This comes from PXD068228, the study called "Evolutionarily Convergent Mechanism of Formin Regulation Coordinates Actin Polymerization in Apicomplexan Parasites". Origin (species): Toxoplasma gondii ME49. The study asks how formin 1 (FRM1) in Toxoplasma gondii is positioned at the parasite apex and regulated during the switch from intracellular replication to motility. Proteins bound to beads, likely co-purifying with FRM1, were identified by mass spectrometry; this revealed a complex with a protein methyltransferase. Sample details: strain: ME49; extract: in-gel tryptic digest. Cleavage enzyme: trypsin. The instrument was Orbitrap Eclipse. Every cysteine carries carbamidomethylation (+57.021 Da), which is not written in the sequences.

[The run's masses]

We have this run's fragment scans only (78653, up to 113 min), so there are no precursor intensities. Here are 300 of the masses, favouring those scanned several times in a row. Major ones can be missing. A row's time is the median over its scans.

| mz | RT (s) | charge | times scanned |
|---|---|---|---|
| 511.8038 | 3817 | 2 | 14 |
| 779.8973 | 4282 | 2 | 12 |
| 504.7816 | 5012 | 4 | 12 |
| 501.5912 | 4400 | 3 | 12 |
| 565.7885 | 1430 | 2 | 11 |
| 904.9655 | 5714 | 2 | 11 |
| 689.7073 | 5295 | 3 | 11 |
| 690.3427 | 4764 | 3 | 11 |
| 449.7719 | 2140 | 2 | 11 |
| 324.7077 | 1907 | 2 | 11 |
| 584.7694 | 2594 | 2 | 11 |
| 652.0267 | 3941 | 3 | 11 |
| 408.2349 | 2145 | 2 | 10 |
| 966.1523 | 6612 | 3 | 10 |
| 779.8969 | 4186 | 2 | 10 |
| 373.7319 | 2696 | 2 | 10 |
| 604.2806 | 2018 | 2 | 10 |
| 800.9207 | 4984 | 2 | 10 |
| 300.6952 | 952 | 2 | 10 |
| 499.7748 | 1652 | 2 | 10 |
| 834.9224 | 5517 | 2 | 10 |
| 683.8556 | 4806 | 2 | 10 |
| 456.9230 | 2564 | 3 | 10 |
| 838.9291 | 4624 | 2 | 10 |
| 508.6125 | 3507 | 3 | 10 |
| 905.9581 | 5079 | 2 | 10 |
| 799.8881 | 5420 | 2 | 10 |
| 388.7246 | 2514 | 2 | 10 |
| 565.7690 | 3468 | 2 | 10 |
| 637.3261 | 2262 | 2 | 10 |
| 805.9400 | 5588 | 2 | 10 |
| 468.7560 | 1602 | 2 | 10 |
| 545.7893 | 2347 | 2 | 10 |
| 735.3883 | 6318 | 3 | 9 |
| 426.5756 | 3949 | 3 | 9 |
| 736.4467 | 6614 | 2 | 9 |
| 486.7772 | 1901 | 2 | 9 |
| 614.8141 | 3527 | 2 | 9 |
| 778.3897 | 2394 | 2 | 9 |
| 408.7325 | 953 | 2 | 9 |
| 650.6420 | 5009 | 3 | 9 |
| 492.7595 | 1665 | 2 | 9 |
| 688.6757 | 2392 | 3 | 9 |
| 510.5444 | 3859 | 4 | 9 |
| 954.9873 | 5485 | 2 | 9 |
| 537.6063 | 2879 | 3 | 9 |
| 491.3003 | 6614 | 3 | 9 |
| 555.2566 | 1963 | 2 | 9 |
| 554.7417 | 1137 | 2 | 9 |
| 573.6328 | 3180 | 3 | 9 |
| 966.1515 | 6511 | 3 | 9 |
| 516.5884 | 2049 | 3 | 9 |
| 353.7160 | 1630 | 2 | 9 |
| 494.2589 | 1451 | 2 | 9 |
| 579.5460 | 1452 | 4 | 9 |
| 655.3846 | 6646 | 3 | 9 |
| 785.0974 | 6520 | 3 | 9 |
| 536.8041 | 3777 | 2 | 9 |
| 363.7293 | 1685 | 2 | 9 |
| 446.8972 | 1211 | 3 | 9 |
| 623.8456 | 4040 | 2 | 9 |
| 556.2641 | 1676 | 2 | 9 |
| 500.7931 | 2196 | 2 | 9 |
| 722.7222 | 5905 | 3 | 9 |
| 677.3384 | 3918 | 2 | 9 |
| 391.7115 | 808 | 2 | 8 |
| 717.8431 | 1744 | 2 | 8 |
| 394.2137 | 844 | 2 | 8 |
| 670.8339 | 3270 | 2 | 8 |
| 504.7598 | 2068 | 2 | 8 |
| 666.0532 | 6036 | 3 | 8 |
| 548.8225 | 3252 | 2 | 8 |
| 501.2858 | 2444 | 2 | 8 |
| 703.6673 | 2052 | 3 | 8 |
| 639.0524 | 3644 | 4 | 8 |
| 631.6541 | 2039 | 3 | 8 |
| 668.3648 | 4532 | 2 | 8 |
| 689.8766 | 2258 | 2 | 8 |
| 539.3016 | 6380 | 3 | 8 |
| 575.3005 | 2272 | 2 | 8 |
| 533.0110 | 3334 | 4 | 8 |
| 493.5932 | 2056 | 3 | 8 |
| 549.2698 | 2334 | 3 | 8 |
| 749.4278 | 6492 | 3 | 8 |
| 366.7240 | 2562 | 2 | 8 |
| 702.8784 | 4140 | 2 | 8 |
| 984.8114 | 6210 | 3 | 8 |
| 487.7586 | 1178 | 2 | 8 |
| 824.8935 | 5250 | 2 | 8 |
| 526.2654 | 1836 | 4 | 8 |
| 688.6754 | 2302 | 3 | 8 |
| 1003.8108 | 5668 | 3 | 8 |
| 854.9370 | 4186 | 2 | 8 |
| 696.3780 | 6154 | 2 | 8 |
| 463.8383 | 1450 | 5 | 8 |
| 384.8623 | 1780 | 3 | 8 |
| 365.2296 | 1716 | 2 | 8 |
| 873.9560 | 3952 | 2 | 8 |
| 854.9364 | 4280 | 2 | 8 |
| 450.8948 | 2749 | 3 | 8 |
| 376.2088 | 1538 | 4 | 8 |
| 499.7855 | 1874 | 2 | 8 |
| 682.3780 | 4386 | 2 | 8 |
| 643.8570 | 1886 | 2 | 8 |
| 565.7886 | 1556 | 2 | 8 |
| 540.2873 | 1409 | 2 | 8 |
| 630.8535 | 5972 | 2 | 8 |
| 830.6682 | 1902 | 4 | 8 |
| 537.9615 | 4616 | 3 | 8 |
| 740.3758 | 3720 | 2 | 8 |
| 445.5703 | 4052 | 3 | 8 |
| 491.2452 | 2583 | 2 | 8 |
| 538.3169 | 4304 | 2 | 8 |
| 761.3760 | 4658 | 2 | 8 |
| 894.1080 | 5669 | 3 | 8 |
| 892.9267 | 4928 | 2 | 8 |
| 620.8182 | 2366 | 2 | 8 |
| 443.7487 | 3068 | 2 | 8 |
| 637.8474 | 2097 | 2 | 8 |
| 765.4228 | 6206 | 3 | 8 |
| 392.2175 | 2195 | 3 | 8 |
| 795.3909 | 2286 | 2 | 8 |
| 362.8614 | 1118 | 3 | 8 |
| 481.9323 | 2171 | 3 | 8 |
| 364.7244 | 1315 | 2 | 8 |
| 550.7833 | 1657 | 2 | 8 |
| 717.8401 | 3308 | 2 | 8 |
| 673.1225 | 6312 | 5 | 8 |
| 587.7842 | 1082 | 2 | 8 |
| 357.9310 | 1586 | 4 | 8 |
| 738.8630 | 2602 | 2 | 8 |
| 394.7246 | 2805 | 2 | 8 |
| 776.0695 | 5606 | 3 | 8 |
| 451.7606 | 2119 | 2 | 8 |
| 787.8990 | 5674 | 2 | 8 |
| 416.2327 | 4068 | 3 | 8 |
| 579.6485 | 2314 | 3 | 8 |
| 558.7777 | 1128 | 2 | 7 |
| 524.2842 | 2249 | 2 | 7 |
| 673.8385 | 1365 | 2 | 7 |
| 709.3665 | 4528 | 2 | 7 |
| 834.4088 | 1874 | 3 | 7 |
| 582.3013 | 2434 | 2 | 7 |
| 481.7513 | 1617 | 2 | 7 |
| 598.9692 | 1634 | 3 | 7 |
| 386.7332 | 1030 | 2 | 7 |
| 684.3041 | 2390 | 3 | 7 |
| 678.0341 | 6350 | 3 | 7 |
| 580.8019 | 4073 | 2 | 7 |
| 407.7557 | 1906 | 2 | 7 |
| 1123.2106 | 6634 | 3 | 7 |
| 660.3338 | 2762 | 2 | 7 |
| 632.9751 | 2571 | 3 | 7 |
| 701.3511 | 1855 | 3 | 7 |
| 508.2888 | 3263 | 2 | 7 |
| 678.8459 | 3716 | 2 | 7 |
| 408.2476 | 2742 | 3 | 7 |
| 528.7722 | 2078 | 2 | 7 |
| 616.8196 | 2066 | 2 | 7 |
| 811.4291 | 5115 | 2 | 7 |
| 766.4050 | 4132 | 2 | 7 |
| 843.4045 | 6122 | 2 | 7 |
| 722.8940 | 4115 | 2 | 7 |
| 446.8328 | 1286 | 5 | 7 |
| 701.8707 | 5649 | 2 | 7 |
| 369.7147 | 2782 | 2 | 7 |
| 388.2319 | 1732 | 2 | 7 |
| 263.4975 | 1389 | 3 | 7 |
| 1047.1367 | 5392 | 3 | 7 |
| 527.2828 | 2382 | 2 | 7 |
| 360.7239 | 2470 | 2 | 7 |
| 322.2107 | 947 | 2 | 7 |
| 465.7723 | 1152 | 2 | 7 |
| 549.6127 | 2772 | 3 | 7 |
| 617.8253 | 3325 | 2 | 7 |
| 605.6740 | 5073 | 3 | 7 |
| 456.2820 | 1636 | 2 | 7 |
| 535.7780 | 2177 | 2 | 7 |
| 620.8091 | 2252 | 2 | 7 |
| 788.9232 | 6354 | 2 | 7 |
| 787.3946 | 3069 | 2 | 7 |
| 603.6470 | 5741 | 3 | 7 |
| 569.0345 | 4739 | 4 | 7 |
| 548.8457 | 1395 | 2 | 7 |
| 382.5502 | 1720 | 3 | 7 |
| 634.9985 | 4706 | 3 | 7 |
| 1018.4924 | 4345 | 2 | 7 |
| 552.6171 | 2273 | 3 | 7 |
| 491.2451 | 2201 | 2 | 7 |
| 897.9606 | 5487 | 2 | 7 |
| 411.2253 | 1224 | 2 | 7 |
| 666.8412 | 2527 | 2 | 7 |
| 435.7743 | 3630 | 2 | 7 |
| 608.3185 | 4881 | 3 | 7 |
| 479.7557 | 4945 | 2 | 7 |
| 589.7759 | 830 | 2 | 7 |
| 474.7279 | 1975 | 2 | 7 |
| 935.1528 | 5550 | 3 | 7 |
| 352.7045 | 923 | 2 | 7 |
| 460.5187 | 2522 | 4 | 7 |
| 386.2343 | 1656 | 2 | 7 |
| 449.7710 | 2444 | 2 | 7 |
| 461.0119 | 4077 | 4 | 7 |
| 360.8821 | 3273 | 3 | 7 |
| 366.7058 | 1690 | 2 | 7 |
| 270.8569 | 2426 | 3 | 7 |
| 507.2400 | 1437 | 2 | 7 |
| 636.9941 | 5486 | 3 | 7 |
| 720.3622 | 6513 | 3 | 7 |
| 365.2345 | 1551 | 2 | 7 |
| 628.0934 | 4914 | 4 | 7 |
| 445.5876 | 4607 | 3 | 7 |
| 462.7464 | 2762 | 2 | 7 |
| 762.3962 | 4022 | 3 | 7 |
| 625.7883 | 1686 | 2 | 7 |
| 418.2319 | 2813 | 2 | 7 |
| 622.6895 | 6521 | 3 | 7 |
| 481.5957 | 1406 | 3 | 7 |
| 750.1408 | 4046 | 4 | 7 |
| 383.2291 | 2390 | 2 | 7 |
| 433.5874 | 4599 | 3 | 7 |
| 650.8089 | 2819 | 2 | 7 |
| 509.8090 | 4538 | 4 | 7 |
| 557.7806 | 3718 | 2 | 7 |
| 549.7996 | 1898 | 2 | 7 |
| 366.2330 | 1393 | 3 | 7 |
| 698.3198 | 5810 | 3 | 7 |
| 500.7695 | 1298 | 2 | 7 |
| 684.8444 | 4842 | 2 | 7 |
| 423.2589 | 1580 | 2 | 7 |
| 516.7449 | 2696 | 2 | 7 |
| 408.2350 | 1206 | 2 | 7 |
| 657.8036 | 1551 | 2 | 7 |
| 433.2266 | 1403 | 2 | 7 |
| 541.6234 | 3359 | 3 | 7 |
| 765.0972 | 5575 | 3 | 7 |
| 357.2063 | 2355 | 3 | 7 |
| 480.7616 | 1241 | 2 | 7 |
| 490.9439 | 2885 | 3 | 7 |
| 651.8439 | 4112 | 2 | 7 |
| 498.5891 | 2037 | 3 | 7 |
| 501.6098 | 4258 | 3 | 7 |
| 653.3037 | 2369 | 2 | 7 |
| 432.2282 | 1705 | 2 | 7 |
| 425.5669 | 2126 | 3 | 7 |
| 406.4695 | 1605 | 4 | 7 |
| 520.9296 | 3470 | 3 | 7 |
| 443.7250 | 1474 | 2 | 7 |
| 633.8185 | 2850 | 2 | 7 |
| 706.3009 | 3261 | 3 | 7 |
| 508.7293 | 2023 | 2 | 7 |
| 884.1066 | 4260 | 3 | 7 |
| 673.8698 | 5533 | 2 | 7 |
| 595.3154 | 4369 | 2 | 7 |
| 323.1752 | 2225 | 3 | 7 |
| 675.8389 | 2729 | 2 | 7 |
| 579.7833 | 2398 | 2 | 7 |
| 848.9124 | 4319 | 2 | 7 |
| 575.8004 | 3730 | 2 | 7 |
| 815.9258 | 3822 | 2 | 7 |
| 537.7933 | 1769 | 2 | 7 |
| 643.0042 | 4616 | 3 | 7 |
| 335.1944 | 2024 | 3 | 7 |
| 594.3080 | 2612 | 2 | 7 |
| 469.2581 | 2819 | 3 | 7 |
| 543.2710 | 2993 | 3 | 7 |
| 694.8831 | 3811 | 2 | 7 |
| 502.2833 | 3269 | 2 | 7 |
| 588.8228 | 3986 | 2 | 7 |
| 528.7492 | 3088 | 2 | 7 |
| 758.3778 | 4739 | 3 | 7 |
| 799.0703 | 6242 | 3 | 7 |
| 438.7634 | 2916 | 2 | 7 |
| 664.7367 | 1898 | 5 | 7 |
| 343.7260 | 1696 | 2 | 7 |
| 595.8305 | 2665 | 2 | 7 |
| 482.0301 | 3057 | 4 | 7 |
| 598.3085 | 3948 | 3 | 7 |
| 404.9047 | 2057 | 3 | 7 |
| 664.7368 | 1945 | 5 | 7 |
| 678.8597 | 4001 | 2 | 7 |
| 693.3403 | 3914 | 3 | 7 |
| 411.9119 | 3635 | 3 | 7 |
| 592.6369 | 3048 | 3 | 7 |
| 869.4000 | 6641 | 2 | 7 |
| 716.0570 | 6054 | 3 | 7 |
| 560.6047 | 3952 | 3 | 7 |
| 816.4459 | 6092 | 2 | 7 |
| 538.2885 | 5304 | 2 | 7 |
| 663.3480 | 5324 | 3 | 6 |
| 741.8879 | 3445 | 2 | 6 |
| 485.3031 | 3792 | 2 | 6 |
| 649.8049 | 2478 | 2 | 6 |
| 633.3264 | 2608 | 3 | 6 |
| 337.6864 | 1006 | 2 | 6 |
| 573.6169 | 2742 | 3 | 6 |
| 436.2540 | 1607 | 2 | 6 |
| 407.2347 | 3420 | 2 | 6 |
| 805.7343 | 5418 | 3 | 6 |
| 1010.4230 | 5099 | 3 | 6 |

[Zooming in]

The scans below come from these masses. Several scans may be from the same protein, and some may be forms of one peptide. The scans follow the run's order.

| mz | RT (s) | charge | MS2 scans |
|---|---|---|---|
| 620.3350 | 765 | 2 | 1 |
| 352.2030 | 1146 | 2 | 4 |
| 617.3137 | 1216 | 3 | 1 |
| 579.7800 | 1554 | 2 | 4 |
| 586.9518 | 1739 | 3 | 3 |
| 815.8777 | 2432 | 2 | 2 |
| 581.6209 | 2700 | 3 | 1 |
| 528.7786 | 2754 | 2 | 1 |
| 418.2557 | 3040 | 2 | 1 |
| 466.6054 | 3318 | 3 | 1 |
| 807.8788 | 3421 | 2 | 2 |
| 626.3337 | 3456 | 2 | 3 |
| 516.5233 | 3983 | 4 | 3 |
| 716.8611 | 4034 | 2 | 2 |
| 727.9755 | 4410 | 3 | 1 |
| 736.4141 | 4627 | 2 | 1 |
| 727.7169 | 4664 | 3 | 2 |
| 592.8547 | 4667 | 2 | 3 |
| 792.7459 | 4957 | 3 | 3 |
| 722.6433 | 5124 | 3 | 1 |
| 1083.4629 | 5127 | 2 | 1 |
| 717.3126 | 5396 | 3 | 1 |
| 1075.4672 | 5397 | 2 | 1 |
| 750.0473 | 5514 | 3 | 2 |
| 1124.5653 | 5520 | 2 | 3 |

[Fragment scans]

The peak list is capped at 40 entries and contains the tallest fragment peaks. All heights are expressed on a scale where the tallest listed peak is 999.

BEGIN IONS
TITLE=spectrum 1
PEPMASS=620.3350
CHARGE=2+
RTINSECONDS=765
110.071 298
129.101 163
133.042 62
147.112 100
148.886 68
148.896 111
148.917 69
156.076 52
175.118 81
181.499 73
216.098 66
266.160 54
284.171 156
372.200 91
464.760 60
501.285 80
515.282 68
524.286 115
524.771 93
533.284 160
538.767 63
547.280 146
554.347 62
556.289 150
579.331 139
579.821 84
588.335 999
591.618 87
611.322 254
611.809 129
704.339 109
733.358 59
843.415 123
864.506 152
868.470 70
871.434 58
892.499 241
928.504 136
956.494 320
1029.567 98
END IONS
Best match: SQRPIM[Oxidation]NLHK 99%
Ions assigned: 110.071: imm. H, 129.101: y1-H2O+, 147.112: y1+, 216.098: b2+, 266.160: y2-H2O+, 284.171: y2+, 372.200: b3+, 538.767: b9-NH3++, 547.280: b9++, 588.335: precursor-CH4SO++, 611.322: precursor-H2O++, 843.415: b7+, 868.470: y7+, 892.499: b8-CH4SO+, 928.504: a8+, 956.494: b8+

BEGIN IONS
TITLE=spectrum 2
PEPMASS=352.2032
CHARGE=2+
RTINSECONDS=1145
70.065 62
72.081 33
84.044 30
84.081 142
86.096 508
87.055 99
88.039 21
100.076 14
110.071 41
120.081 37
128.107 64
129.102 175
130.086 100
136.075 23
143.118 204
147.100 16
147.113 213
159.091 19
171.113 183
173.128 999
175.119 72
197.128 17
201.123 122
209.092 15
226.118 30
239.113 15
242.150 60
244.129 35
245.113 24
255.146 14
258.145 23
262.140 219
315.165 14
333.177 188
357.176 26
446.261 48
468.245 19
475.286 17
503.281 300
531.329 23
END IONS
Best match: SLGLADK 99%
Ions assigned: 84.081: imm. K-NH3, 86.096: imm. L/I, 88.039: imm. D, 129.102: y1-H2O+, 130.086: y1-NH3+, 143.118: internal LG-CO, 147.113: y1+, 171.113: internal LG, 173.128: a2+, 201.123: b2+, 242.150: internal GLA, 244.129: y2-H2O+, 245.113: y2-NH3+, 258.145: b3+, 262.140: y2+, 315.165: y3-H2O+, 333.177: y3+, 357.176: internal GLAD, 446.261: y4+, 503.281: y5+

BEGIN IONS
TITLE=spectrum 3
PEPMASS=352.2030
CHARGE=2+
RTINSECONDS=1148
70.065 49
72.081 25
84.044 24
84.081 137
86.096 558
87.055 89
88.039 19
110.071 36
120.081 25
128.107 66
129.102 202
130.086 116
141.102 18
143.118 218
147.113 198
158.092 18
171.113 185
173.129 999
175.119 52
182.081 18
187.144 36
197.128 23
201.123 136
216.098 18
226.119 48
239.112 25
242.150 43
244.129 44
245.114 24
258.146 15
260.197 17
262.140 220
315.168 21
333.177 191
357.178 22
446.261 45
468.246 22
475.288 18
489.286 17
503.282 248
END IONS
The same precursor as scan 2 and at about the same time. The peaks in common include scan 2's b2+, b3+, y1+, y2+, y3+, y4+ and y5+.
Best match: SLGLADK 95%
Ions assigned: 84.081: imm. K-NH3, 86.096: imm. L/I, 88.039: imm. D, 129.102: y1-H2O+, 130.086: y1-NH3+, 143.118: internal LG-CO, 147.113: y1+, 171.113: internal LG, 173.129: a2+, 201.123: b2+, 242.150: internal GLA, 244.129: y2-H2O+, 245.114: y2-NH3+, 258.146: b3+, 262.140: y2+, 315.168: y3-H2O+, 333.177: y3+, 357.178: internal GLAD, 446.261: y4+, 503.282: y5+

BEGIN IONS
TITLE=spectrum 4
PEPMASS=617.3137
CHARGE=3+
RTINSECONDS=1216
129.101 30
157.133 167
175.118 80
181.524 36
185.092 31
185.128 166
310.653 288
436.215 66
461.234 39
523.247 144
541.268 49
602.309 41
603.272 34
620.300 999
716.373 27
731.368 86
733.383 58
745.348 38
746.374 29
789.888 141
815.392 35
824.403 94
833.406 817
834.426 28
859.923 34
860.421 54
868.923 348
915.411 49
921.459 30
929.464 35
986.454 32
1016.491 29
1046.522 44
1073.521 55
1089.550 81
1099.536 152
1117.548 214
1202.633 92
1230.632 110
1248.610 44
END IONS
Best match: LASSSRPTESTLPSSSSR 99%
Ions assigned: 157.133: a2+, 175.118: y1+, 185.092: internal PS, 185.128: b2+, 310.653: y6++, 436.215: y4+, 461.234: y9++, 523.247: y5+, 603.272: y6-NH3+, 620.300: y6+, 733.383: y7+, 746.374: y14++, 789.888: y15++, 824.403: y16-H2O++, 833.406: y16++, 834.426: y8+, 859.923: y17-H2O++, 860.421: y17-H2O++ iso1, 868.923: y17++, 921.459: y9+, 929.464: b9+, 1016.491: b10+, 1089.550: a11+, 1099.536: b11-H2O+, 1117.548: b11+, 1202.633: a12+, 1230.632: b12+, 1248.610: y12+

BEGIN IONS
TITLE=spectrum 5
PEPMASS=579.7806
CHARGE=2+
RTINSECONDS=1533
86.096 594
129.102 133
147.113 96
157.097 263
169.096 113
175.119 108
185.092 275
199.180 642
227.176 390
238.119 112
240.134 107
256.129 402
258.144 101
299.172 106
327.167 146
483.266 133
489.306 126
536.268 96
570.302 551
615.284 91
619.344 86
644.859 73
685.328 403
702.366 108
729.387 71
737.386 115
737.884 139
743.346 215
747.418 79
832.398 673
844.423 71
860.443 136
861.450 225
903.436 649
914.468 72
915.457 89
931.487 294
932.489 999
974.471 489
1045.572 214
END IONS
Best match: SPAAFDSPNPR 99%
Ions assigned: 157.097: a2+, 169.096: internal PA, 175.119: y1+, 185.092: b2+, 238.119: b3-H2O+, 240.134: internal PAA, 256.129: b3+, 299.172: a4+, 327.167: b4+, 483.266: y4+, 536.268: y10++, 570.302: y5+, 685.328: y6+, 832.398: y7+, 903.436: y8+, 974.471: y9+

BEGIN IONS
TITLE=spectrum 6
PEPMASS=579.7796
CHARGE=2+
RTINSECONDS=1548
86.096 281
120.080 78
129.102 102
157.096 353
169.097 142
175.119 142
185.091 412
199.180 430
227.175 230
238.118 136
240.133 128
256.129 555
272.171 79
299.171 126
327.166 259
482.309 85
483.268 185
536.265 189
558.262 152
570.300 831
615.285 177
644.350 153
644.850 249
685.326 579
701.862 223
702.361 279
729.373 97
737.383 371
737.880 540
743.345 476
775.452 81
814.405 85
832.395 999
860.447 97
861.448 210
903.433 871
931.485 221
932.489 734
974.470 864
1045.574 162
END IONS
Same precursor as scan 5 and at about the same time. Recurring here: scan 5's y1+, y4+, y5+, y6+, y7+, y8+, y9+ and y10++.
Best match: SPAAFDSPNPR 99%
Ions assigned: 120.080: imm. F, 157.096: a2+, 169.097: internal PA, 175.119: y1+, 185.091: b2+, 238.118: b3-H2O+, 240.133: internal PAA, 256.129: b3+, 272.171: y2+, 299.171: a4+, 327.166: b4+, 483.268: y4+, 536.265: y10++, 570.300: y5+, 685.326: y6+, 832.395: y7+, 903.433: y8+, 974.470: y9+

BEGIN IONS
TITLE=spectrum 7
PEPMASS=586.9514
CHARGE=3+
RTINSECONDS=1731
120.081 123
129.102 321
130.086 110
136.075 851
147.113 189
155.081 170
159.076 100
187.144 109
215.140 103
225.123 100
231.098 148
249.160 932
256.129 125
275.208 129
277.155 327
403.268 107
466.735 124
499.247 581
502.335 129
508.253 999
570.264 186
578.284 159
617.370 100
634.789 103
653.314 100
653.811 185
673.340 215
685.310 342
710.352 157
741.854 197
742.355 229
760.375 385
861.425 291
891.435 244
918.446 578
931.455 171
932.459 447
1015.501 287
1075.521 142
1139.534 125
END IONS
Best match: LYITETM[Oxidation]NCDVQKK 99%
Ions assigned: 129.102: y1-H2O+, 130.086: y1-NH3+, 136.075: imm. Y, 147.113: y1+, 187.144: internal IT-CO, 215.140: internal IT, 231.098: internal TE, 249.160: a2+, 275.208: y2+, 277.155: b2+, 403.268: y3+, 502.335: y4+, 570.264: y9++, 617.370: y5+, 634.789: y10++, 653.314: y11-CH4SO++, 685.310: y11++, 741.854: y12++, 742.355: y12++ iso1, 760.375: y6-NH3+, 891.435: y7+, 1075.521: y9-CH4SO+, 1139.534: y9+

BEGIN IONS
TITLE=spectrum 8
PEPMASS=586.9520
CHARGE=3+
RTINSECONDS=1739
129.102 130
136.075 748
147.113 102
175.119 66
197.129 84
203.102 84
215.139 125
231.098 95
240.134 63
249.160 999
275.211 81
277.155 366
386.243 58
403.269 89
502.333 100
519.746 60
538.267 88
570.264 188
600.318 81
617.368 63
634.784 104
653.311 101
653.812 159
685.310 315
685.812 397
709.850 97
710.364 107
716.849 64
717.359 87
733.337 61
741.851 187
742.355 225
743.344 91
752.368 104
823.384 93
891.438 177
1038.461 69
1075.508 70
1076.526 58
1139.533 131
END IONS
The same precursor as scan 7 and at about the same time. Recurring here: scan 7's y4+, y5+, y7+, y9+, y9++, y10++, y11++ and y12++.
Best match: LYITETM[Oxidation]NCDVQKK 99%
Ions assigned: 129.102: y1-H2O+, 136.075: imm. Y, 147.113: y1+, 197.129: internal IT-H2O, 203.102: internal TE-CO, 215.139: internal IT, 231.098: internal TE, 249.160: a2+, 275.211: y2+, 277.155: b2+, 386.243: y3-NH3+, 403.269: y3+, 502.333: y4+, 519.746: y8++, 538.267: y9-CH4SO++, 570.264: y9++, 617.368: y5+, 634.784: y10++, 653.311: y11-CH4SO++, 653.812: y11-CH4SO++ iso1, 685.310: y11++, 685.812: y11++ iso1, 709.850: y12-CH4SO++, 733.337: y12-NH3++, 741.851: y12++, 742.355: y12++ iso1, 823.384: y13++, 891.438: y7+, 1038.461: y8+, 1139.533: y9+

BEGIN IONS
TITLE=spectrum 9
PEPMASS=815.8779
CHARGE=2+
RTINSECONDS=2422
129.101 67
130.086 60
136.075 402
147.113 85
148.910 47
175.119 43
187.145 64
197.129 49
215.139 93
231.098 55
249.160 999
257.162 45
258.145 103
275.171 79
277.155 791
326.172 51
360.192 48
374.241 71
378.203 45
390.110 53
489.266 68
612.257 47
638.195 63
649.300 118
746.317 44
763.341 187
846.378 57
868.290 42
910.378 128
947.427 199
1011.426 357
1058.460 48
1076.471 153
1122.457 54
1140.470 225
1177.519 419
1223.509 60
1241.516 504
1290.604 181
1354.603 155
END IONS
Compared with scan 7, this peptide measures about 128.09 Da lighter. Recurring here: scan 7's b2+ and y1+. Shifted by that mass: that scan's y3+ to 275.171 (y2+ here), y4+ to 374.241 (y3+ here), y7+ to 763.341 (y6+ here), y9+ to 1011.426 (y8+ here).
Best match: LYITETM[Oxidation]NCDVQK 99%
Ions assigned: 129.101: y1-H2O+, 130.086: y1-NH3+, 136.075: imm. Y, 147.113: y1+, 187.145: internal IT-CO, 197.129: internal IT-H2O, 215.139: internal IT, 231.098: internal TE, 249.160: a2+, 257.162: y2-H2O+, 258.145: y2-NH3+, 275.171: y2+, 277.155: b2+, 360.192: internal YIT-H2O, 374.241: y3+, 378.203: internal YIT, 390.110: internal NCD, 489.266: y4+, 612.257: y10-H2O++, 649.300: y5+, 746.317: y6-NH3+, 763.341: y6+, 846.378: y7-CH4SO+, 910.378: y7+, 947.427: y8-CH4SO+, 1011.426: y8+, 1076.471: y9-CH4SO+, 1122.457: y9-H2O+, 1140.470: y9+, 1177.519: y10-CH4SO+, 1223.509: y10-H2O+, 1241.516: y10+, 1290.604: y11-CH4SO+, 1354.603: y11+

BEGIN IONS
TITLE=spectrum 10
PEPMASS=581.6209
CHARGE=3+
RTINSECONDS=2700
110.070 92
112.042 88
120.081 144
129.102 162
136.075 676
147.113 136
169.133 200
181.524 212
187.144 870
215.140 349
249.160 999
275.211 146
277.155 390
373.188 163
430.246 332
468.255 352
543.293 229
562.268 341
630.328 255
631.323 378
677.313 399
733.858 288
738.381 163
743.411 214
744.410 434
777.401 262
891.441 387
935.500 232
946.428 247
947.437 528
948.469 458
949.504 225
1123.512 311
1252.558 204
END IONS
Relative to scan 7, this peptide measures about 15.99 Da lighter. The peaks in common include that scan's b2+, y1+, y2+ and y7+. Shifted by that mass, divided by the ion's charge: that scan's y9++ to 562.268, y11++ to 677.313, y12++ to 733.858.
Best match: LYITETMNCDVQKK 99%
Ions assigned: 129.102: y1-H2O+, 136.075: imm. Y, 147.113: y1+, 187.144: internal IT-CO, 215.140: internal IT, 249.160: a2+, 275.211: y2+, 277.155: b2+, 562.268: y9++, 677.313: y11++, 733.858: y12++, 777.401: y6+, 891.441: y7+, 1123.512: y9+, 1252.558: y10+

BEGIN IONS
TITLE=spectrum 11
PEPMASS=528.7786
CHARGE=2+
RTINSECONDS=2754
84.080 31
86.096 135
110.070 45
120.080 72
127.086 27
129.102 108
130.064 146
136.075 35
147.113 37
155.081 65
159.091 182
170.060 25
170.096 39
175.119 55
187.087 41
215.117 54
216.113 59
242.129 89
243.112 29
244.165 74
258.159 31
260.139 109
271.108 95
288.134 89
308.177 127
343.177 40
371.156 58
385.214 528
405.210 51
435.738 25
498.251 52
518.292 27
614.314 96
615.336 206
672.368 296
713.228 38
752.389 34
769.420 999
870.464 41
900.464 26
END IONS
Best match: WTPGPLTER 99%
Ions assigned: 86.096: imm. L/I, 127.086: internal PG-CO, 155.081: internal PG, 159.091: imm. W, 175.119: y1+, 260.139: a2+, 288.134: b2+, 308.177: y5++, 385.214: y7++, 405.210: y3+, 435.738: y8++, 518.292: y4+, 672.368: y6+, 752.389: y7-NH3+, 769.420: y7+, 870.464: y8+

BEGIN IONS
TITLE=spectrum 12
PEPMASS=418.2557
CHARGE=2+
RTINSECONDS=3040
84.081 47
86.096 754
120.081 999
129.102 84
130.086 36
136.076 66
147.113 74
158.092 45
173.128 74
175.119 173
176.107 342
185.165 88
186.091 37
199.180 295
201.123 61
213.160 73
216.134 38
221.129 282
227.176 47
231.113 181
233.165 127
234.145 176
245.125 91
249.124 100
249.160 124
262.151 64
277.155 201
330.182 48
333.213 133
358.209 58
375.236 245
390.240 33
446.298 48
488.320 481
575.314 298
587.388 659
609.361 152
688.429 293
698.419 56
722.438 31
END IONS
Best match: FTVIISR 50%; or FTVILSR 50%
Ions assigned, taking the likeliest candidate: 86.096: imm. L/I, 120.081: imm. F, 158.092: y1-NH3+, 173.128: internal TV-CO, 175.119: y1+, 185.165: internal VI-CO, 199.180: internal II-CO, 201.123: internal TV, 213.160: internal VI, 221.129: a2+, 227.176: internal II, 231.113: b2-H2O+, 245.125: y2-NH3+, 249.124: b2+, 262.151: y2+, 330.182: b3-H2O+, 358.209: y3-NH3+, 375.236: y3+, 488.320: y4+, 587.388: y5+, 688.429: y6+

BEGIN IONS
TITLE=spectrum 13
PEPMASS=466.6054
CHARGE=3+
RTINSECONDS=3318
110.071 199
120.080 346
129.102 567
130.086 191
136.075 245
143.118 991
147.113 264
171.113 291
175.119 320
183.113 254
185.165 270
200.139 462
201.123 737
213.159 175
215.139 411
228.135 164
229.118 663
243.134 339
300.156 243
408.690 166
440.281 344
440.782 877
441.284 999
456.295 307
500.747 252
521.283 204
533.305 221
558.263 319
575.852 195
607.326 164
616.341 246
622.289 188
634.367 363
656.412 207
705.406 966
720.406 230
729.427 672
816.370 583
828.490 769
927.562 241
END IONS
Best match: VELEVVLSRPEK 99%
Ions assigned: 129.102: y1-H2O+, 130.086: y1-NH3+, 147.113: y1+, 201.123: a2+, 229.118: b2+, 456.295: internal VLSR, 616.341: y5+, 729.427: y6+, 828.490: y7+, 927.562: y8+

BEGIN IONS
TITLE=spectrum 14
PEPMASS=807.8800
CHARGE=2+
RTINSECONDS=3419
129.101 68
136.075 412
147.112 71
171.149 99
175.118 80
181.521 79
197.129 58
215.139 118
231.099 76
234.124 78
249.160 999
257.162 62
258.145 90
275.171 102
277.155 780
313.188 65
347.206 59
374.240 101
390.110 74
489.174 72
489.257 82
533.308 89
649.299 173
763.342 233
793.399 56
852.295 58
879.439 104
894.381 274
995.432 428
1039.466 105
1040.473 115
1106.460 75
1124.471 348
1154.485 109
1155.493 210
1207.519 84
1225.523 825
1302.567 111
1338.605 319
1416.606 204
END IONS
Relative to scan 9, the neutral mass is about 16.00 Da lighter. Recurring here: that scan's b2+, y1+, y2+, y3+, y5+ and y6+. Moved by the same mass: that scan's y7+ to 894.381, y8+ to 995.432, y9+ to 1124.471, y10+ to 1225.523, y11+ to 1338.605.
Best match: LYITETMNCDVQK 99%
Ions assigned: 129.101: y1-H2O+, 136.075: imm. Y, 147.112: y1+, 197.129: internal IT-H2O, 215.139: internal IT, 231.099: internal TE, 249.160: a2+, 257.162: y2-H2O+, 258.145: y2-NH3+, 275.171: y2+, 277.155: b2+, 374.240: y3+, 390.110: internal NCD, 489.174: internal NCDV, 649.299: y5+, 763.342: y6+, 894.381: y7+, 995.432: y8+, 1106.460: y9-H2O+, 1124.471: y9+, 1207.519: y10-H2O+, 1225.523: y10+, 1338.605: y11+

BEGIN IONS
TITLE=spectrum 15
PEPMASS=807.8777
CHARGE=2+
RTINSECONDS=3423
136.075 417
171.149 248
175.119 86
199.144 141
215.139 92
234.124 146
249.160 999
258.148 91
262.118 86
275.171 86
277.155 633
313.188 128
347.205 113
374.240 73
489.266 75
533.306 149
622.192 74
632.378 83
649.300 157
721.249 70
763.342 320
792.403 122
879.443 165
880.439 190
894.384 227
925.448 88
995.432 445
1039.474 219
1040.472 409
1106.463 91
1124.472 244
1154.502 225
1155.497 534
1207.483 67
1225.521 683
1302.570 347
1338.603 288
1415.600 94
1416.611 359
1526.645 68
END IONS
Same precursor as scan 14 and at about the same time. The peaks in common include that scan's y3+, y5+, y6+, y7+, y8+, y9+, y10+ and y11+.
Best match: LYITETMNCDVQK 99%
Ions assigned: 136.075: imm. Y, 215.139: internal IT, 249.160: a2+, 258.148: y2-NH3+, 275.171: y2+, 277.155: b2+, 374.240: y3+, 489.266: y4+, 649.300: y5+, 763.342: y6+, 894.384: y7+, 995.432: y8+, 1106.463: y9-H2O+, 1124.472: y9+, 1225.521: y10+, 1338.603: y11+

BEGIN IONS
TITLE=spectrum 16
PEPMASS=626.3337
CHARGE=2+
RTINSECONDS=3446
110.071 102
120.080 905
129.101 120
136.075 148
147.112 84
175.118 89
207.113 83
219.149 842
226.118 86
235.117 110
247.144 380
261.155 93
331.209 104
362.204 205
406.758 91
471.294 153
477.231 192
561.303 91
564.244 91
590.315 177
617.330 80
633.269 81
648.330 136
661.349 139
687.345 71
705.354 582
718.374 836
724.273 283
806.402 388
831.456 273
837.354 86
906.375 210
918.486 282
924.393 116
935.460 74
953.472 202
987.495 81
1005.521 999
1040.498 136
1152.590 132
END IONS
Best match: VFSSLGALDTNK 99%
Ions assigned: 120.080: imm. F, 129.101: y1-H2O+, 147.112: y1+, 219.149: a2+, 247.144: b2+, 261.155: y2+, 362.204: y3+, 477.231: y4+, 590.315: y5+, 617.330: precursor-H2O++, 661.349: y6+, 718.374: y7+, 831.456: y8+, 918.486: y9+, 1005.521: y10+, 1152.590: y11+

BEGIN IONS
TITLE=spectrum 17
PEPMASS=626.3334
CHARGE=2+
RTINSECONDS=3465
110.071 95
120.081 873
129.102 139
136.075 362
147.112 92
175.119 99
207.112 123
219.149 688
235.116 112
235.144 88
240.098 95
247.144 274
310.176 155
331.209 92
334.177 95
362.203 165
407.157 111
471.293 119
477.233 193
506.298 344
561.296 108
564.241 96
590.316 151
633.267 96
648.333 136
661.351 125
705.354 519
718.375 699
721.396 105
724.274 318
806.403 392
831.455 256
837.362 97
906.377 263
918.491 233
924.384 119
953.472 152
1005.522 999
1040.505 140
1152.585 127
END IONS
Same precursor as scan 16 and at about the same time. Recurring here: that scan's y4+, y5+, y6+, y7+, y8+, y9+, y10+ and y11+.
Best match: VFSSLGALDTNK 99%
Ions assigned: 120.081: imm. F, 129.102: y1-H2O+, 147.112: y1+, 219.149: a2+, 247.144: b2+, 334.177: b3+, 362.203: y3+, 477.233: y4+, 590.316: y5+, 661.351: y6+, 718.375: y7+, 831.455: y8+, 918.491: y9+, 1005.522: y10+, 1152.585: y11+

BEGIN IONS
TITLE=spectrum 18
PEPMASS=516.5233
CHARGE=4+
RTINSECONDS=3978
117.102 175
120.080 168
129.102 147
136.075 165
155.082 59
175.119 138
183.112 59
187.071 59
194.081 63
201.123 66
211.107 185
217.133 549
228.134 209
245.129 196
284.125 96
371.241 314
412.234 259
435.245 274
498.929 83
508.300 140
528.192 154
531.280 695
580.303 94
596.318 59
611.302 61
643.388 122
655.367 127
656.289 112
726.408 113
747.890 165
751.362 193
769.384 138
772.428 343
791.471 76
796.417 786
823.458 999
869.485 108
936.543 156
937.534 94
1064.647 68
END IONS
Best match: VQPFPGEEDKLPAFHPVR 99%
Ions assigned: 120.080: imm. F, 155.082: internal PG, 175.119: y1+, 187.071: internal GE, 211.107: b2-NH3+, 217.133: internal PF-CO, 228.134: b2+, 245.129: internal PF, 284.125: internal PGE, 371.241: y3+, 412.234: y7++, 498.929: y13+++, 508.300: y4+, 528.192: internal PGEED, 531.280: y14+++, 580.303: y15+++, 655.367: y5+, 656.289: internal PGEEDK, 726.408: y6+, 747.890: y13++, 769.384: b14-H2O++, 796.417: y14++, 823.458: y7+, 936.543: y8+, 1064.647: y9+

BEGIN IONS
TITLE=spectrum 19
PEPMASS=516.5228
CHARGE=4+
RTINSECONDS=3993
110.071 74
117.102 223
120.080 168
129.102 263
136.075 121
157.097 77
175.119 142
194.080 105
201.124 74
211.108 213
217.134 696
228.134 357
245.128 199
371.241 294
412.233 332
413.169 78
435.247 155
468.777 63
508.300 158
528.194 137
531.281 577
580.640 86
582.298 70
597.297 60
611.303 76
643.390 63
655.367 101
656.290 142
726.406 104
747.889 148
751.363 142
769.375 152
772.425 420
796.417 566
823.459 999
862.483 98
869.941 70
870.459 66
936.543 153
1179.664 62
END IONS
The same precursor as scan 18 and at about the same time. The peaks in common include scan 18's y5+, y6+, y7+, y7++, y8+, y13++, y14++ and y14+++.
Best match: VQPFPGEEDKLPAFHPVR 99%
Ions assigned: 110.071: imm. H, 120.080: imm. F, 175.119: y1+, 211.108: b2-NH3+, 217.134: internal PF-CO, 228.134: b2+, 245.128: internal PF, 371.241: y3+, 412.233: y7++, 413.169: internal PGEE, 468.777: y8++, 508.300: y4+, 528.194: internal PGEED, 531.281: y14+++, 597.297: b16+++, 655.367: y5+, 656.290: internal PGEEDK, 726.406: y6+, 747.889: y13++, 796.417: y14++, 823.459: y7+, 936.543: y8+, 1179.664: y10+

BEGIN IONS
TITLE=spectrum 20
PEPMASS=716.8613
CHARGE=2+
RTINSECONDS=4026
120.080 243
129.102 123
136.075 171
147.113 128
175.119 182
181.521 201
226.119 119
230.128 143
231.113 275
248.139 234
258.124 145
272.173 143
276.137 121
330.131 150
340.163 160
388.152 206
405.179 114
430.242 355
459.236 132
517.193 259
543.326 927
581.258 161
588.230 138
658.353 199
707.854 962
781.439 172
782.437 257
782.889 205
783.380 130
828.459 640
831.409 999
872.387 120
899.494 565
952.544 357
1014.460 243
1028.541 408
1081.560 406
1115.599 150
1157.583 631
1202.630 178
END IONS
Best match: QFEEALGDLPSAR 90%
Ions assigned: 120.080: imm. F, 175.119: y1+, 248.139: a2+, 258.124: b2-H2O+, 276.137: b2+, 330.131: internal EEA, 388.152: b3-NH3+, 405.179: b3+, 430.242: y4+, 517.193: b4-NH3+, 543.326: y5+, 588.230: b5-NH3+, 658.353: y6+, 707.854: precursor-H2O++, 828.459: y8+, 872.387: b8-H2O+, 899.494: y9+, 1028.541: y10+, 1157.583: y11+

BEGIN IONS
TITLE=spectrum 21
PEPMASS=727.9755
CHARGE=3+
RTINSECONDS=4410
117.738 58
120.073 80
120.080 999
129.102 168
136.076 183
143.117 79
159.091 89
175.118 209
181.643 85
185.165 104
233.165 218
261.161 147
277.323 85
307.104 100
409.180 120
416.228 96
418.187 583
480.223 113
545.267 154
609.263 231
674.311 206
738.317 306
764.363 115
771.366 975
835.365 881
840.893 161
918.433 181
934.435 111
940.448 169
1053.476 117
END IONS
Best match: LFYDEAM[Oxidation]QDAFPEEGTM[Oxidation]R 90%
Ions assigned: 120.080: imm. F, 136.076: imm. Y, 175.118: y1+, 233.165: a2+, 261.161: b2+, 409.180: y7-H2O++, 416.228: y4-CH4SO+, 418.187: y7++, 480.223: y4+, 545.267: y5-CH4SO+, 609.263: y5+, 674.311: y6-CH4SO+, 738.317: y6+, 771.366: y7-CH4SO+, 835.365: y7+, 918.433: y8-CH4SO+, 1053.476: y9+

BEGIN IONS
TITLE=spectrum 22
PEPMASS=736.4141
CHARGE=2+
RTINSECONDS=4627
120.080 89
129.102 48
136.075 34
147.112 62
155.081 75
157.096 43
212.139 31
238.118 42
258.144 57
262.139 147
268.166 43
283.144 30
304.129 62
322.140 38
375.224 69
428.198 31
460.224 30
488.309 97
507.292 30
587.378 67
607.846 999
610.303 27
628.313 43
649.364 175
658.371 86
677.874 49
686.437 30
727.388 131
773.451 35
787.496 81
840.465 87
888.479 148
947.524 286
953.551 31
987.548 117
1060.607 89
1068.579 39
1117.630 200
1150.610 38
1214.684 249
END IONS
Best match: VGTPGICTVVLIDK 99%
Ions assigned: 129.102: a2+, 147.112: y1+, 155.081: internal PG, 157.096: b2+, 258.144: b3+, 262.139: y2+, 268.166: internal PGI, 375.224: y3+, 428.198: internal PGIC, 460.224: internal CTVV, 488.309: y4+, 507.292: b6-H2O+, 587.378: y5+, 607.846: y11++, 628.313: internal PGICTV, 649.364: y12-H2O++, 658.371: y12++, 677.874: y13-H2O++, 686.437: y6+, 787.496: y7+, 947.524: y8+, 1060.607: y9+, 1117.630: y10+, 1214.684: y11+

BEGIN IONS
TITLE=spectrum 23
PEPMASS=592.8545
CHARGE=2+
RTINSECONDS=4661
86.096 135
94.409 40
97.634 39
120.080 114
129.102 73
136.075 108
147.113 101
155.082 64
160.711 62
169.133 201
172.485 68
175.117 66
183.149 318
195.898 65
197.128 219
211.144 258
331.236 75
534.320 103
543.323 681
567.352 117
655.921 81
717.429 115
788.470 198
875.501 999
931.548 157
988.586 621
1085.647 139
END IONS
Best match: VPLSATVWAIK 99%
Ions assigned: 86.096: imm. L/I, 129.102: y1-H2O+, 147.113: y1+, 169.133: a2+, 183.149: internal PL-CO, 197.128: b2+, 211.144: internal PL, 331.236: y3+, 534.320: y10-H2O++, 543.323: y10++, 717.429: y6+, 788.470: y7+, 875.501: y8+, 988.586: y9+, 1085.647: y10+

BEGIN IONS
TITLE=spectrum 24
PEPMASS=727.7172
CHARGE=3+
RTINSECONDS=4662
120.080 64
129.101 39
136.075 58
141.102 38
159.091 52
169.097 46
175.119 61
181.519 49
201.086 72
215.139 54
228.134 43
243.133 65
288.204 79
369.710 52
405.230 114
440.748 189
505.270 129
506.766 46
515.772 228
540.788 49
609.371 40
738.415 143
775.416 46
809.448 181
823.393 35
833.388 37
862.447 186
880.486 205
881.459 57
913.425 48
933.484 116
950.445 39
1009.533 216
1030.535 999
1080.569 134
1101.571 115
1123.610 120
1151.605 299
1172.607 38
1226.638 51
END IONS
Best match: RLPELEAAEAAPASCVVELR 99%
Ions assigned: 141.102: internal AP-CO, 169.097: internal AP, 175.119: y1+, 201.086: internal EA, 215.139: internal EL-CO, 243.133: internal EL, 288.204: y2+, 369.710: b6++, 405.230: b7++, 440.748: b8++, 505.270: b9++, 506.766: y9-H2O++, 515.772: y9++, 540.788: b10++, 609.371: b5+, 738.415: b6+, 775.416: y6+, 809.448: b7+, 862.447: y7+, 880.486: b8+, 933.484: y8+, 1009.533: b9+, 1030.535: y9+, 1080.569: b10+, 1101.571: y10+, 1123.610: a11+, 1151.605: b11+, 1172.607: y11+

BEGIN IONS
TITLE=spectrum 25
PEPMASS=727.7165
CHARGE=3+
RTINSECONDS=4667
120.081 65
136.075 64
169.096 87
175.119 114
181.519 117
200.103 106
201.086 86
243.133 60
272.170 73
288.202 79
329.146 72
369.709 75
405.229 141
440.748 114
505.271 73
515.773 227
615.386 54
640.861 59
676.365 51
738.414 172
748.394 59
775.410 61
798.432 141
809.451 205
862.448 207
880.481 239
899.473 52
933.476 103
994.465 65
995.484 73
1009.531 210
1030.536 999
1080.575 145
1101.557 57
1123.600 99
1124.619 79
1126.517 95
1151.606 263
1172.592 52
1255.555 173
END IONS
Same precursor as scan 24 and at about the same time. Recurring here: that scan's y2+, y6+, y7+, y8+, y9+, y9++, y10+ and y11+.
Best match: RLPELEAAEAAPASCVVELR 99%
Ions assigned: 169.096: internal AP, 175.119: y1+, 201.086: internal EA, 243.133: internal EL, 288.202: y2+, 369.709: b6++, 405.229: b7++, 440.748: b8++, 505.271: b9++, 515.773: y9++, 615.386: y5+, 738.414: b6+, 775.410: y6+, 809.451: b7+, 862.448: y7+, 880.481: b8+, 933.476: y8+, 995.484: b19-NH3++, 1009.531: b9+, 1030.536: y9+, 1080.575: b10+, 1101.557: y10+, 1151.606: b11+, 1172.592: y11+

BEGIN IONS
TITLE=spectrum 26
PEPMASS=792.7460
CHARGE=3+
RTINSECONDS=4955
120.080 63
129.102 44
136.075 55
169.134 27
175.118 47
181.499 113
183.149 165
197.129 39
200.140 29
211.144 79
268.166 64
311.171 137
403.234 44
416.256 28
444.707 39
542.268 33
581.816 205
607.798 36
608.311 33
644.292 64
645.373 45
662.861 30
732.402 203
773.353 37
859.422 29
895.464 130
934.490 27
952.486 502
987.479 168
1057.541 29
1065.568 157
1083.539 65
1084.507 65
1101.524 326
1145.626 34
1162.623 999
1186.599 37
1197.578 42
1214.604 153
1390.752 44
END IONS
Best match: KEQEEFPVNIPLGYSTQQLR 99%
Ions assigned: 120.080: imm. F, 136.075: imm. Y, 169.134: internal PV-CO, 175.118: y1+, 183.149: internal IP-CO, 197.129: internal PV, 211.144: internal IP, 268.166: internal PLG, 311.171: internal PVN, 416.256: y3+, 444.707: b7++, 581.816: y10++, 644.292: b5+, 645.373: y5+, 732.402: y6+, 773.353: b6-H2O+, 895.464: y7+, 952.486: y8+, 987.479: b8+, 1065.568: y9+, 1084.507: b9-NH3+, 1101.524: b9+, 1162.623: y10+, 1197.578: b10-NH3+, 1214.604: b10+

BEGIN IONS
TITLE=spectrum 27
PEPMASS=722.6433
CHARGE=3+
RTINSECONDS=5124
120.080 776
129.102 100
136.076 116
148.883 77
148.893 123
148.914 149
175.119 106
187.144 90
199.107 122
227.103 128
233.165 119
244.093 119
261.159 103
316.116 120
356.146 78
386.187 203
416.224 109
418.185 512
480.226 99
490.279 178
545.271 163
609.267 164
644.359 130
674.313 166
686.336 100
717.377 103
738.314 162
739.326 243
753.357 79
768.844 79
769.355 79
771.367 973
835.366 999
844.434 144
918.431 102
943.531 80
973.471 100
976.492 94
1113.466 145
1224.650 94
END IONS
Compared with scan 21, the neutral mass is about 16.00 Da lighter. Shared peaks include scan 21's b2+, y1+, y4+, y5+, y6+, y7+ and y7++.
Best match: LFYDEAMQDAFPEEGTM[Oxidation]R 90%
Ions assigned: 120.080: imm. F, 136.076: imm. Y, 175.119: y1+, 199.107: internal PE-CO, 227.103: internal PE, 233.165: a2+, 244.093: internal QD, 261.159: b2+, 316.116: internal DEA, 356.146: internal PEE, 386.187: y7-CH4SO++, 416.224: y4-CH4SO+, 418.185: y7++, 480.226: y4+, 545.271: y5-CH4SO+, 609.267: y5+, 674.313: y6-CH4SO+, 738.314: y6+, 739.326: b6+, 771.367: y7-CH4SO+, 835.366: y7+, 918.431: y8-CH4SO+, 1113.466: b9+

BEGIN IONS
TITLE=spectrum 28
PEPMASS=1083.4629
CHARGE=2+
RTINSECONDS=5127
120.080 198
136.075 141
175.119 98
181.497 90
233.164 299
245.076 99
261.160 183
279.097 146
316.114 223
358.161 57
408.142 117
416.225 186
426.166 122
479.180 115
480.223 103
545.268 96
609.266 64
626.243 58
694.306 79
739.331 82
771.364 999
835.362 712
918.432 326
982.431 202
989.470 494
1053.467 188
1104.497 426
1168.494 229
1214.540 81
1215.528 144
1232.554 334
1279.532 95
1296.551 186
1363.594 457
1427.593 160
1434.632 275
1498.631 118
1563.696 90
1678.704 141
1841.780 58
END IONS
Same neutral mass as scan 27, in a different charge state and at about the same time. Shared peaks include that scan's b2+, b6+, y1+, y4+, y5+ and y7+.
Best match: LFYDEAMQDAFPEEGTM[Oxidation]R 99%
Ions assigned: 120.080: imm. F, 136.075: imm. Y, 175.119: y1+, 233.164: a2+, 261.160: b2+, 316.114: internal DEA, 408.142: internal YDE, 416.225: y4-CH4SO+, 426.166: internal FYD, 479.180: internal YDEA, 480.223: y4+, 545.268: y5-CH4SO+, 609.266: y5+, 739.331: b6+, 771.364: y7-CH4SO+, 835.362: y7+, 918.432: y8-CH4SO+, 982.431: y8+, 989.470: y9-CH4SO+, 1053.467: y9+, 1104.497: y10-CH4SO+, 1168.494: y10+, 1232.554: y11-CH4SO+, 1279.532: y11-NH3+, 1296.551: y11+, 1363.594: y12-CH4SO+, 1427.593: y12+, 1434.632: y13-CH4SO+, 1498.631: y13+, 1678.704: y15-CH4SO+

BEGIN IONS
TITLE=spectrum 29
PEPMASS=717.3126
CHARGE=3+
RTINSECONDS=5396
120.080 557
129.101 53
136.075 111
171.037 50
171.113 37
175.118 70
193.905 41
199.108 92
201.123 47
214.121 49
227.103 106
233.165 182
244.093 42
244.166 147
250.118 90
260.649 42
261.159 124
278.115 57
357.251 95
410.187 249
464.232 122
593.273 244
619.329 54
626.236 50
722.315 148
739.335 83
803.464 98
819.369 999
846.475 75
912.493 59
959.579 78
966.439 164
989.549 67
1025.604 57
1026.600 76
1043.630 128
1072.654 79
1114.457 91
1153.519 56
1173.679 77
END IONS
Compared with scan 27, this peptide measures about 15.99 Da lighter. Shared peaks include scan 27's b2+, b6+ and y1+. Moved by the same mass, divided by the ion's charge: that scan's y4+ to 464.232, y5+ to 593.273, y6+ to 722.315, y7+ to 819.369, y7++ to 410.187.
Best match: LFYDEAMQDAFPEEGTMR 90%
Ions assigned: 120.080: imm. F, 136.075: imm. Y, 175.118: y1+, 199.108: internal PE-CO, 227.103: internal PE, 233.165: a2+, 244.093: internal QD, 261.159: b2+, 410.187: y7++, 464.232: y4+, 593.273: y5+, 722.315: y6+, 739.335: b6+, 819.369: y7+, 966.439: y8+

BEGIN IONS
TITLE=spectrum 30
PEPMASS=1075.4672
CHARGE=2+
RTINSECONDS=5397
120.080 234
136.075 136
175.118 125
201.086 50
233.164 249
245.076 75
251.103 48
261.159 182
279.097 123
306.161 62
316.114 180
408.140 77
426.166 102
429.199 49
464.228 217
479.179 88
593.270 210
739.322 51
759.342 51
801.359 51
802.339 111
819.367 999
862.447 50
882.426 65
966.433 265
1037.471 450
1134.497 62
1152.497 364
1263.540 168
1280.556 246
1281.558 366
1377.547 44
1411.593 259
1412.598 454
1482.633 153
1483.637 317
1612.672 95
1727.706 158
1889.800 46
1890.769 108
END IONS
Same neutral mass as scan 29, at another charge and at about the same time. Recurring here: that scan's b2+, b6+, y1+, y4+, y5+, y7+ and y8+.
Best match: LFYDEAMQDAFPEEGTMR 99%
Ions assigned: 120.080: imm. F, 136.075: imm. Y, 175.118: y1+, 201.086: internal EA, 233.164: a2+, 245.076: internal DE, 251.103: internal YD-CO, 261.159: b2+, 279.097: internal YD, 306.161: y2+, 316.114: internal DEA, 408.140: internal YDE, 426.166: internal FYD, 464.228: y4+, 479.179: internal YDEA, 593.270: y5+, 739.322: b6+, 801.359: y7-H2O+, 802.339: y7-NH3+, 819.367: y7+, 966.433: y8+, 1037.471: y9+, 1152.497: y10+, 1263.540: y11-NH3+, 1280.556: y11+, 1281.558: y11+ iso1, 1411.593: y12+, 1482.633: y13+

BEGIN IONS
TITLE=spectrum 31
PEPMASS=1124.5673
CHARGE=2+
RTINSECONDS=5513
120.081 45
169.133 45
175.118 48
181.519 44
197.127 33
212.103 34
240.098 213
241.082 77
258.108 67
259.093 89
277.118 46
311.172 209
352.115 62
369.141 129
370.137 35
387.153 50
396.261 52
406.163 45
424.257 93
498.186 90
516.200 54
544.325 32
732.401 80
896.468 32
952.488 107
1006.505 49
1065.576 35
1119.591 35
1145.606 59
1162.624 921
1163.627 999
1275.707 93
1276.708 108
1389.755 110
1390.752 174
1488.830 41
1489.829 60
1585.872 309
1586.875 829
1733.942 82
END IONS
Against scan 26, this peptide measures about 128.10 Da lighter. Recurring here: scan 26's y1+, y6+, y8+, y9+ and y10+. Moved by the same mass: that scan's b5+ to 516.200 (b4+ here).
Best match: EQEEFPVNIPLGYSTQQLR 99%
Ions assigned: 120.081: imm. F, 169.133: internal PV-CO, 175.118: y1+, 197.127: internal PV, 240.098: b2-H2O+, 241.082: b2-NH3+, 258.108: b2+, 259.093: internal EE, 277.118: internal EF, 311.172: internal PVN, 369.141: b3-H2O+, 387.153: b3+, 406.163: internal EEF, 424.257: internal PVNI, 498.186: b4-H2O+, 516.200: b4+, 544.325: y4+, 732.401: y6+, 952.488: y8+, 1065.576: y9+, 1145.606: y10-NH3+, 1162.624: y10+, 1163.627: y10+ iso1, 1275.707: y11+, 1276.708: y11+ iso1, 1389.755: y12+, 1390.752: y12+ iso1, 1488.830: y13+, 1489.829: y13+ iso1, 1585.872: y14+

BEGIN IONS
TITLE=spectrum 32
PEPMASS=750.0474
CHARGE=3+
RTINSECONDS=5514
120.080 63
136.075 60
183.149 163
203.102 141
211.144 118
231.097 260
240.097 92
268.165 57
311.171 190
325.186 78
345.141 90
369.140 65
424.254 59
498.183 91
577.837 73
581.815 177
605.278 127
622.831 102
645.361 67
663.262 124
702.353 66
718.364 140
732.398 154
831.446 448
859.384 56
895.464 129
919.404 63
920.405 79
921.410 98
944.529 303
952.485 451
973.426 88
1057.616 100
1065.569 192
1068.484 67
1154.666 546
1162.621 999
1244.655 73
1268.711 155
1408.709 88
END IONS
Same neutral mass as scan 31, in a different charge state and at about the same time. Recurring here: that scan's y6+, y8+, y9+ and y10+.
Best match: EQEEFPVNIPLGYSTQQLR 99%
Ions assigned: 120.080: imm. F, 136.075: imm. Y, 183.149: internal IP-CO, 211.144: internal IP, 240.097: b2-H2O+, 268.165: internal PLG, 311.171: internal PVN, 325.186: internal NIP, 369.140: b3-H2O+, 424.254: internal PVNI, 498.183: b4-H2O+, 581.815: y10++, 663.262: b5+, 732.398: y6+, 859.384: b7+, 895.464: y7+, 952.485: y8+, 973.426: b8+, 1065.569: y9+, 1162.621: y10+

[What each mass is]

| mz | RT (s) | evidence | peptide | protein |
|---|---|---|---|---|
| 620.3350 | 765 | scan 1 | SQRPIM[Oxidation]NLHK | Myosin light chain 2, putative (S8FBF7) |
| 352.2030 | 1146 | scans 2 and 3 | SLGLADK | Myosin light chain 2, putative (S8FBF7) |
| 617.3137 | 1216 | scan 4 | LASSSRPTESTLPSSSSR | ROM5 |
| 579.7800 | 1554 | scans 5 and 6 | SPAAFDSPNPR | ROM5 |
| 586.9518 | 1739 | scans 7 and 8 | LYITETM[Oxidation]NCDVQKK | Myosin light chain 2, putative (S8FBF7) |
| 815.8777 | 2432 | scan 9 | LYITETM[Oxidation]NCDVQK | Myosin light chain 2, putative (S8FBF7) |
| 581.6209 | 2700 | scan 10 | LYITETMNCDVQKK | Myosin light chain 2, putative (S8FBF7) |
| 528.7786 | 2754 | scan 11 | WTPGPLTER | ROM5 |
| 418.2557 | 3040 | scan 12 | FTVIISR (I or L uncertain) | Myosin light chain 2, putative (S8FBF7) |
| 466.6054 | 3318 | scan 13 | VELEVVLSRPEK | Myosin light chain 2, putative (S8FBF7) |
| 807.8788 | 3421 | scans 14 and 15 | LYITETMNCDVQK | Myosin light chain 2, putative (S8FBF7) |
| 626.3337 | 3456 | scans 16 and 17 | VFSSLGALDTNK | ROM5 |
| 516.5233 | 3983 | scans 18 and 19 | VQPFPGEEDKLPAFHPVR | ROM5 |
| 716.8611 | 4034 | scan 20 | QFEEALGDLPSAR | ROM5 |
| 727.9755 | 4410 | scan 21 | LFYDEAM[Oxidation]QDAFPEEGTM[Oxidation]R | Myosin light chain 2, putative (S8FBF7) |
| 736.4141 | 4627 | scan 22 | VGTPGICTVVLIDK | Myosin light chain 2, putative (S8FBF7) |
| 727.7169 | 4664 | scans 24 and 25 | RLPELEAAEAAPASCVVELR | ROM5 |
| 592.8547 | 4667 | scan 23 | VPLSATVWAIK | Myosin light chain 2, putative (S8FBF7) |
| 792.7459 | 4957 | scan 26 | KEQEEFPVNIPLGYSTQQLR | Myosin light chain 2, putative (S8FBF7) |
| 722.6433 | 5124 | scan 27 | LFYDEAMQDAFPEEGTM[Oxidation]R | Myosin light chain 2, putative (S8FBF7) |
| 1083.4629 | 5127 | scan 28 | LFYDEAMQDAFPEEGTM[Oxidation]R | Myosin light chain 2, putative (S8FBF7) |
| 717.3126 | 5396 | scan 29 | LFYDEAMQDAFPEEGTMR | Myosin light chain 2, putative (S8FBF7) |
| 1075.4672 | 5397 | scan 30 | LFYDEAMQDAFPEEGTMR | Myosin light chain 2, putative (S8FBF7) |
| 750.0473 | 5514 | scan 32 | EQEEFPVNIPLGYSTQQLR | Myosin light chain 2, putative (S8FBF7) |
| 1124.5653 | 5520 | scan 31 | EQEEFPVNIPLGYSTQQLR | Myosin light chain 2, putative (S8FBF7) |

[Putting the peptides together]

- Scans 1, 2, 3, 7, 8, 9, 10, 12, 13, 14, 15, 21, 22, 23, 26, 27, 28, 29, 30, 31 and 32: 11 peptides of Myosin light chain 2, putative (TGME49_297470, S8FBF7). These scans cover residues 11-45, 94-100, 104-115, 125-158 and 162-186 of its 367 residues.
- Scans 4, 5, 6, 11, 16, 17, 18, 19, 20, 24 and 25: 7 peptides of Rhomboid-like protease 5 (ROM5, Q6GV23). These scans cover residues 104-121, 160-179, 402-410, 435-457, 719-736 and 773-785 of its 841 residues.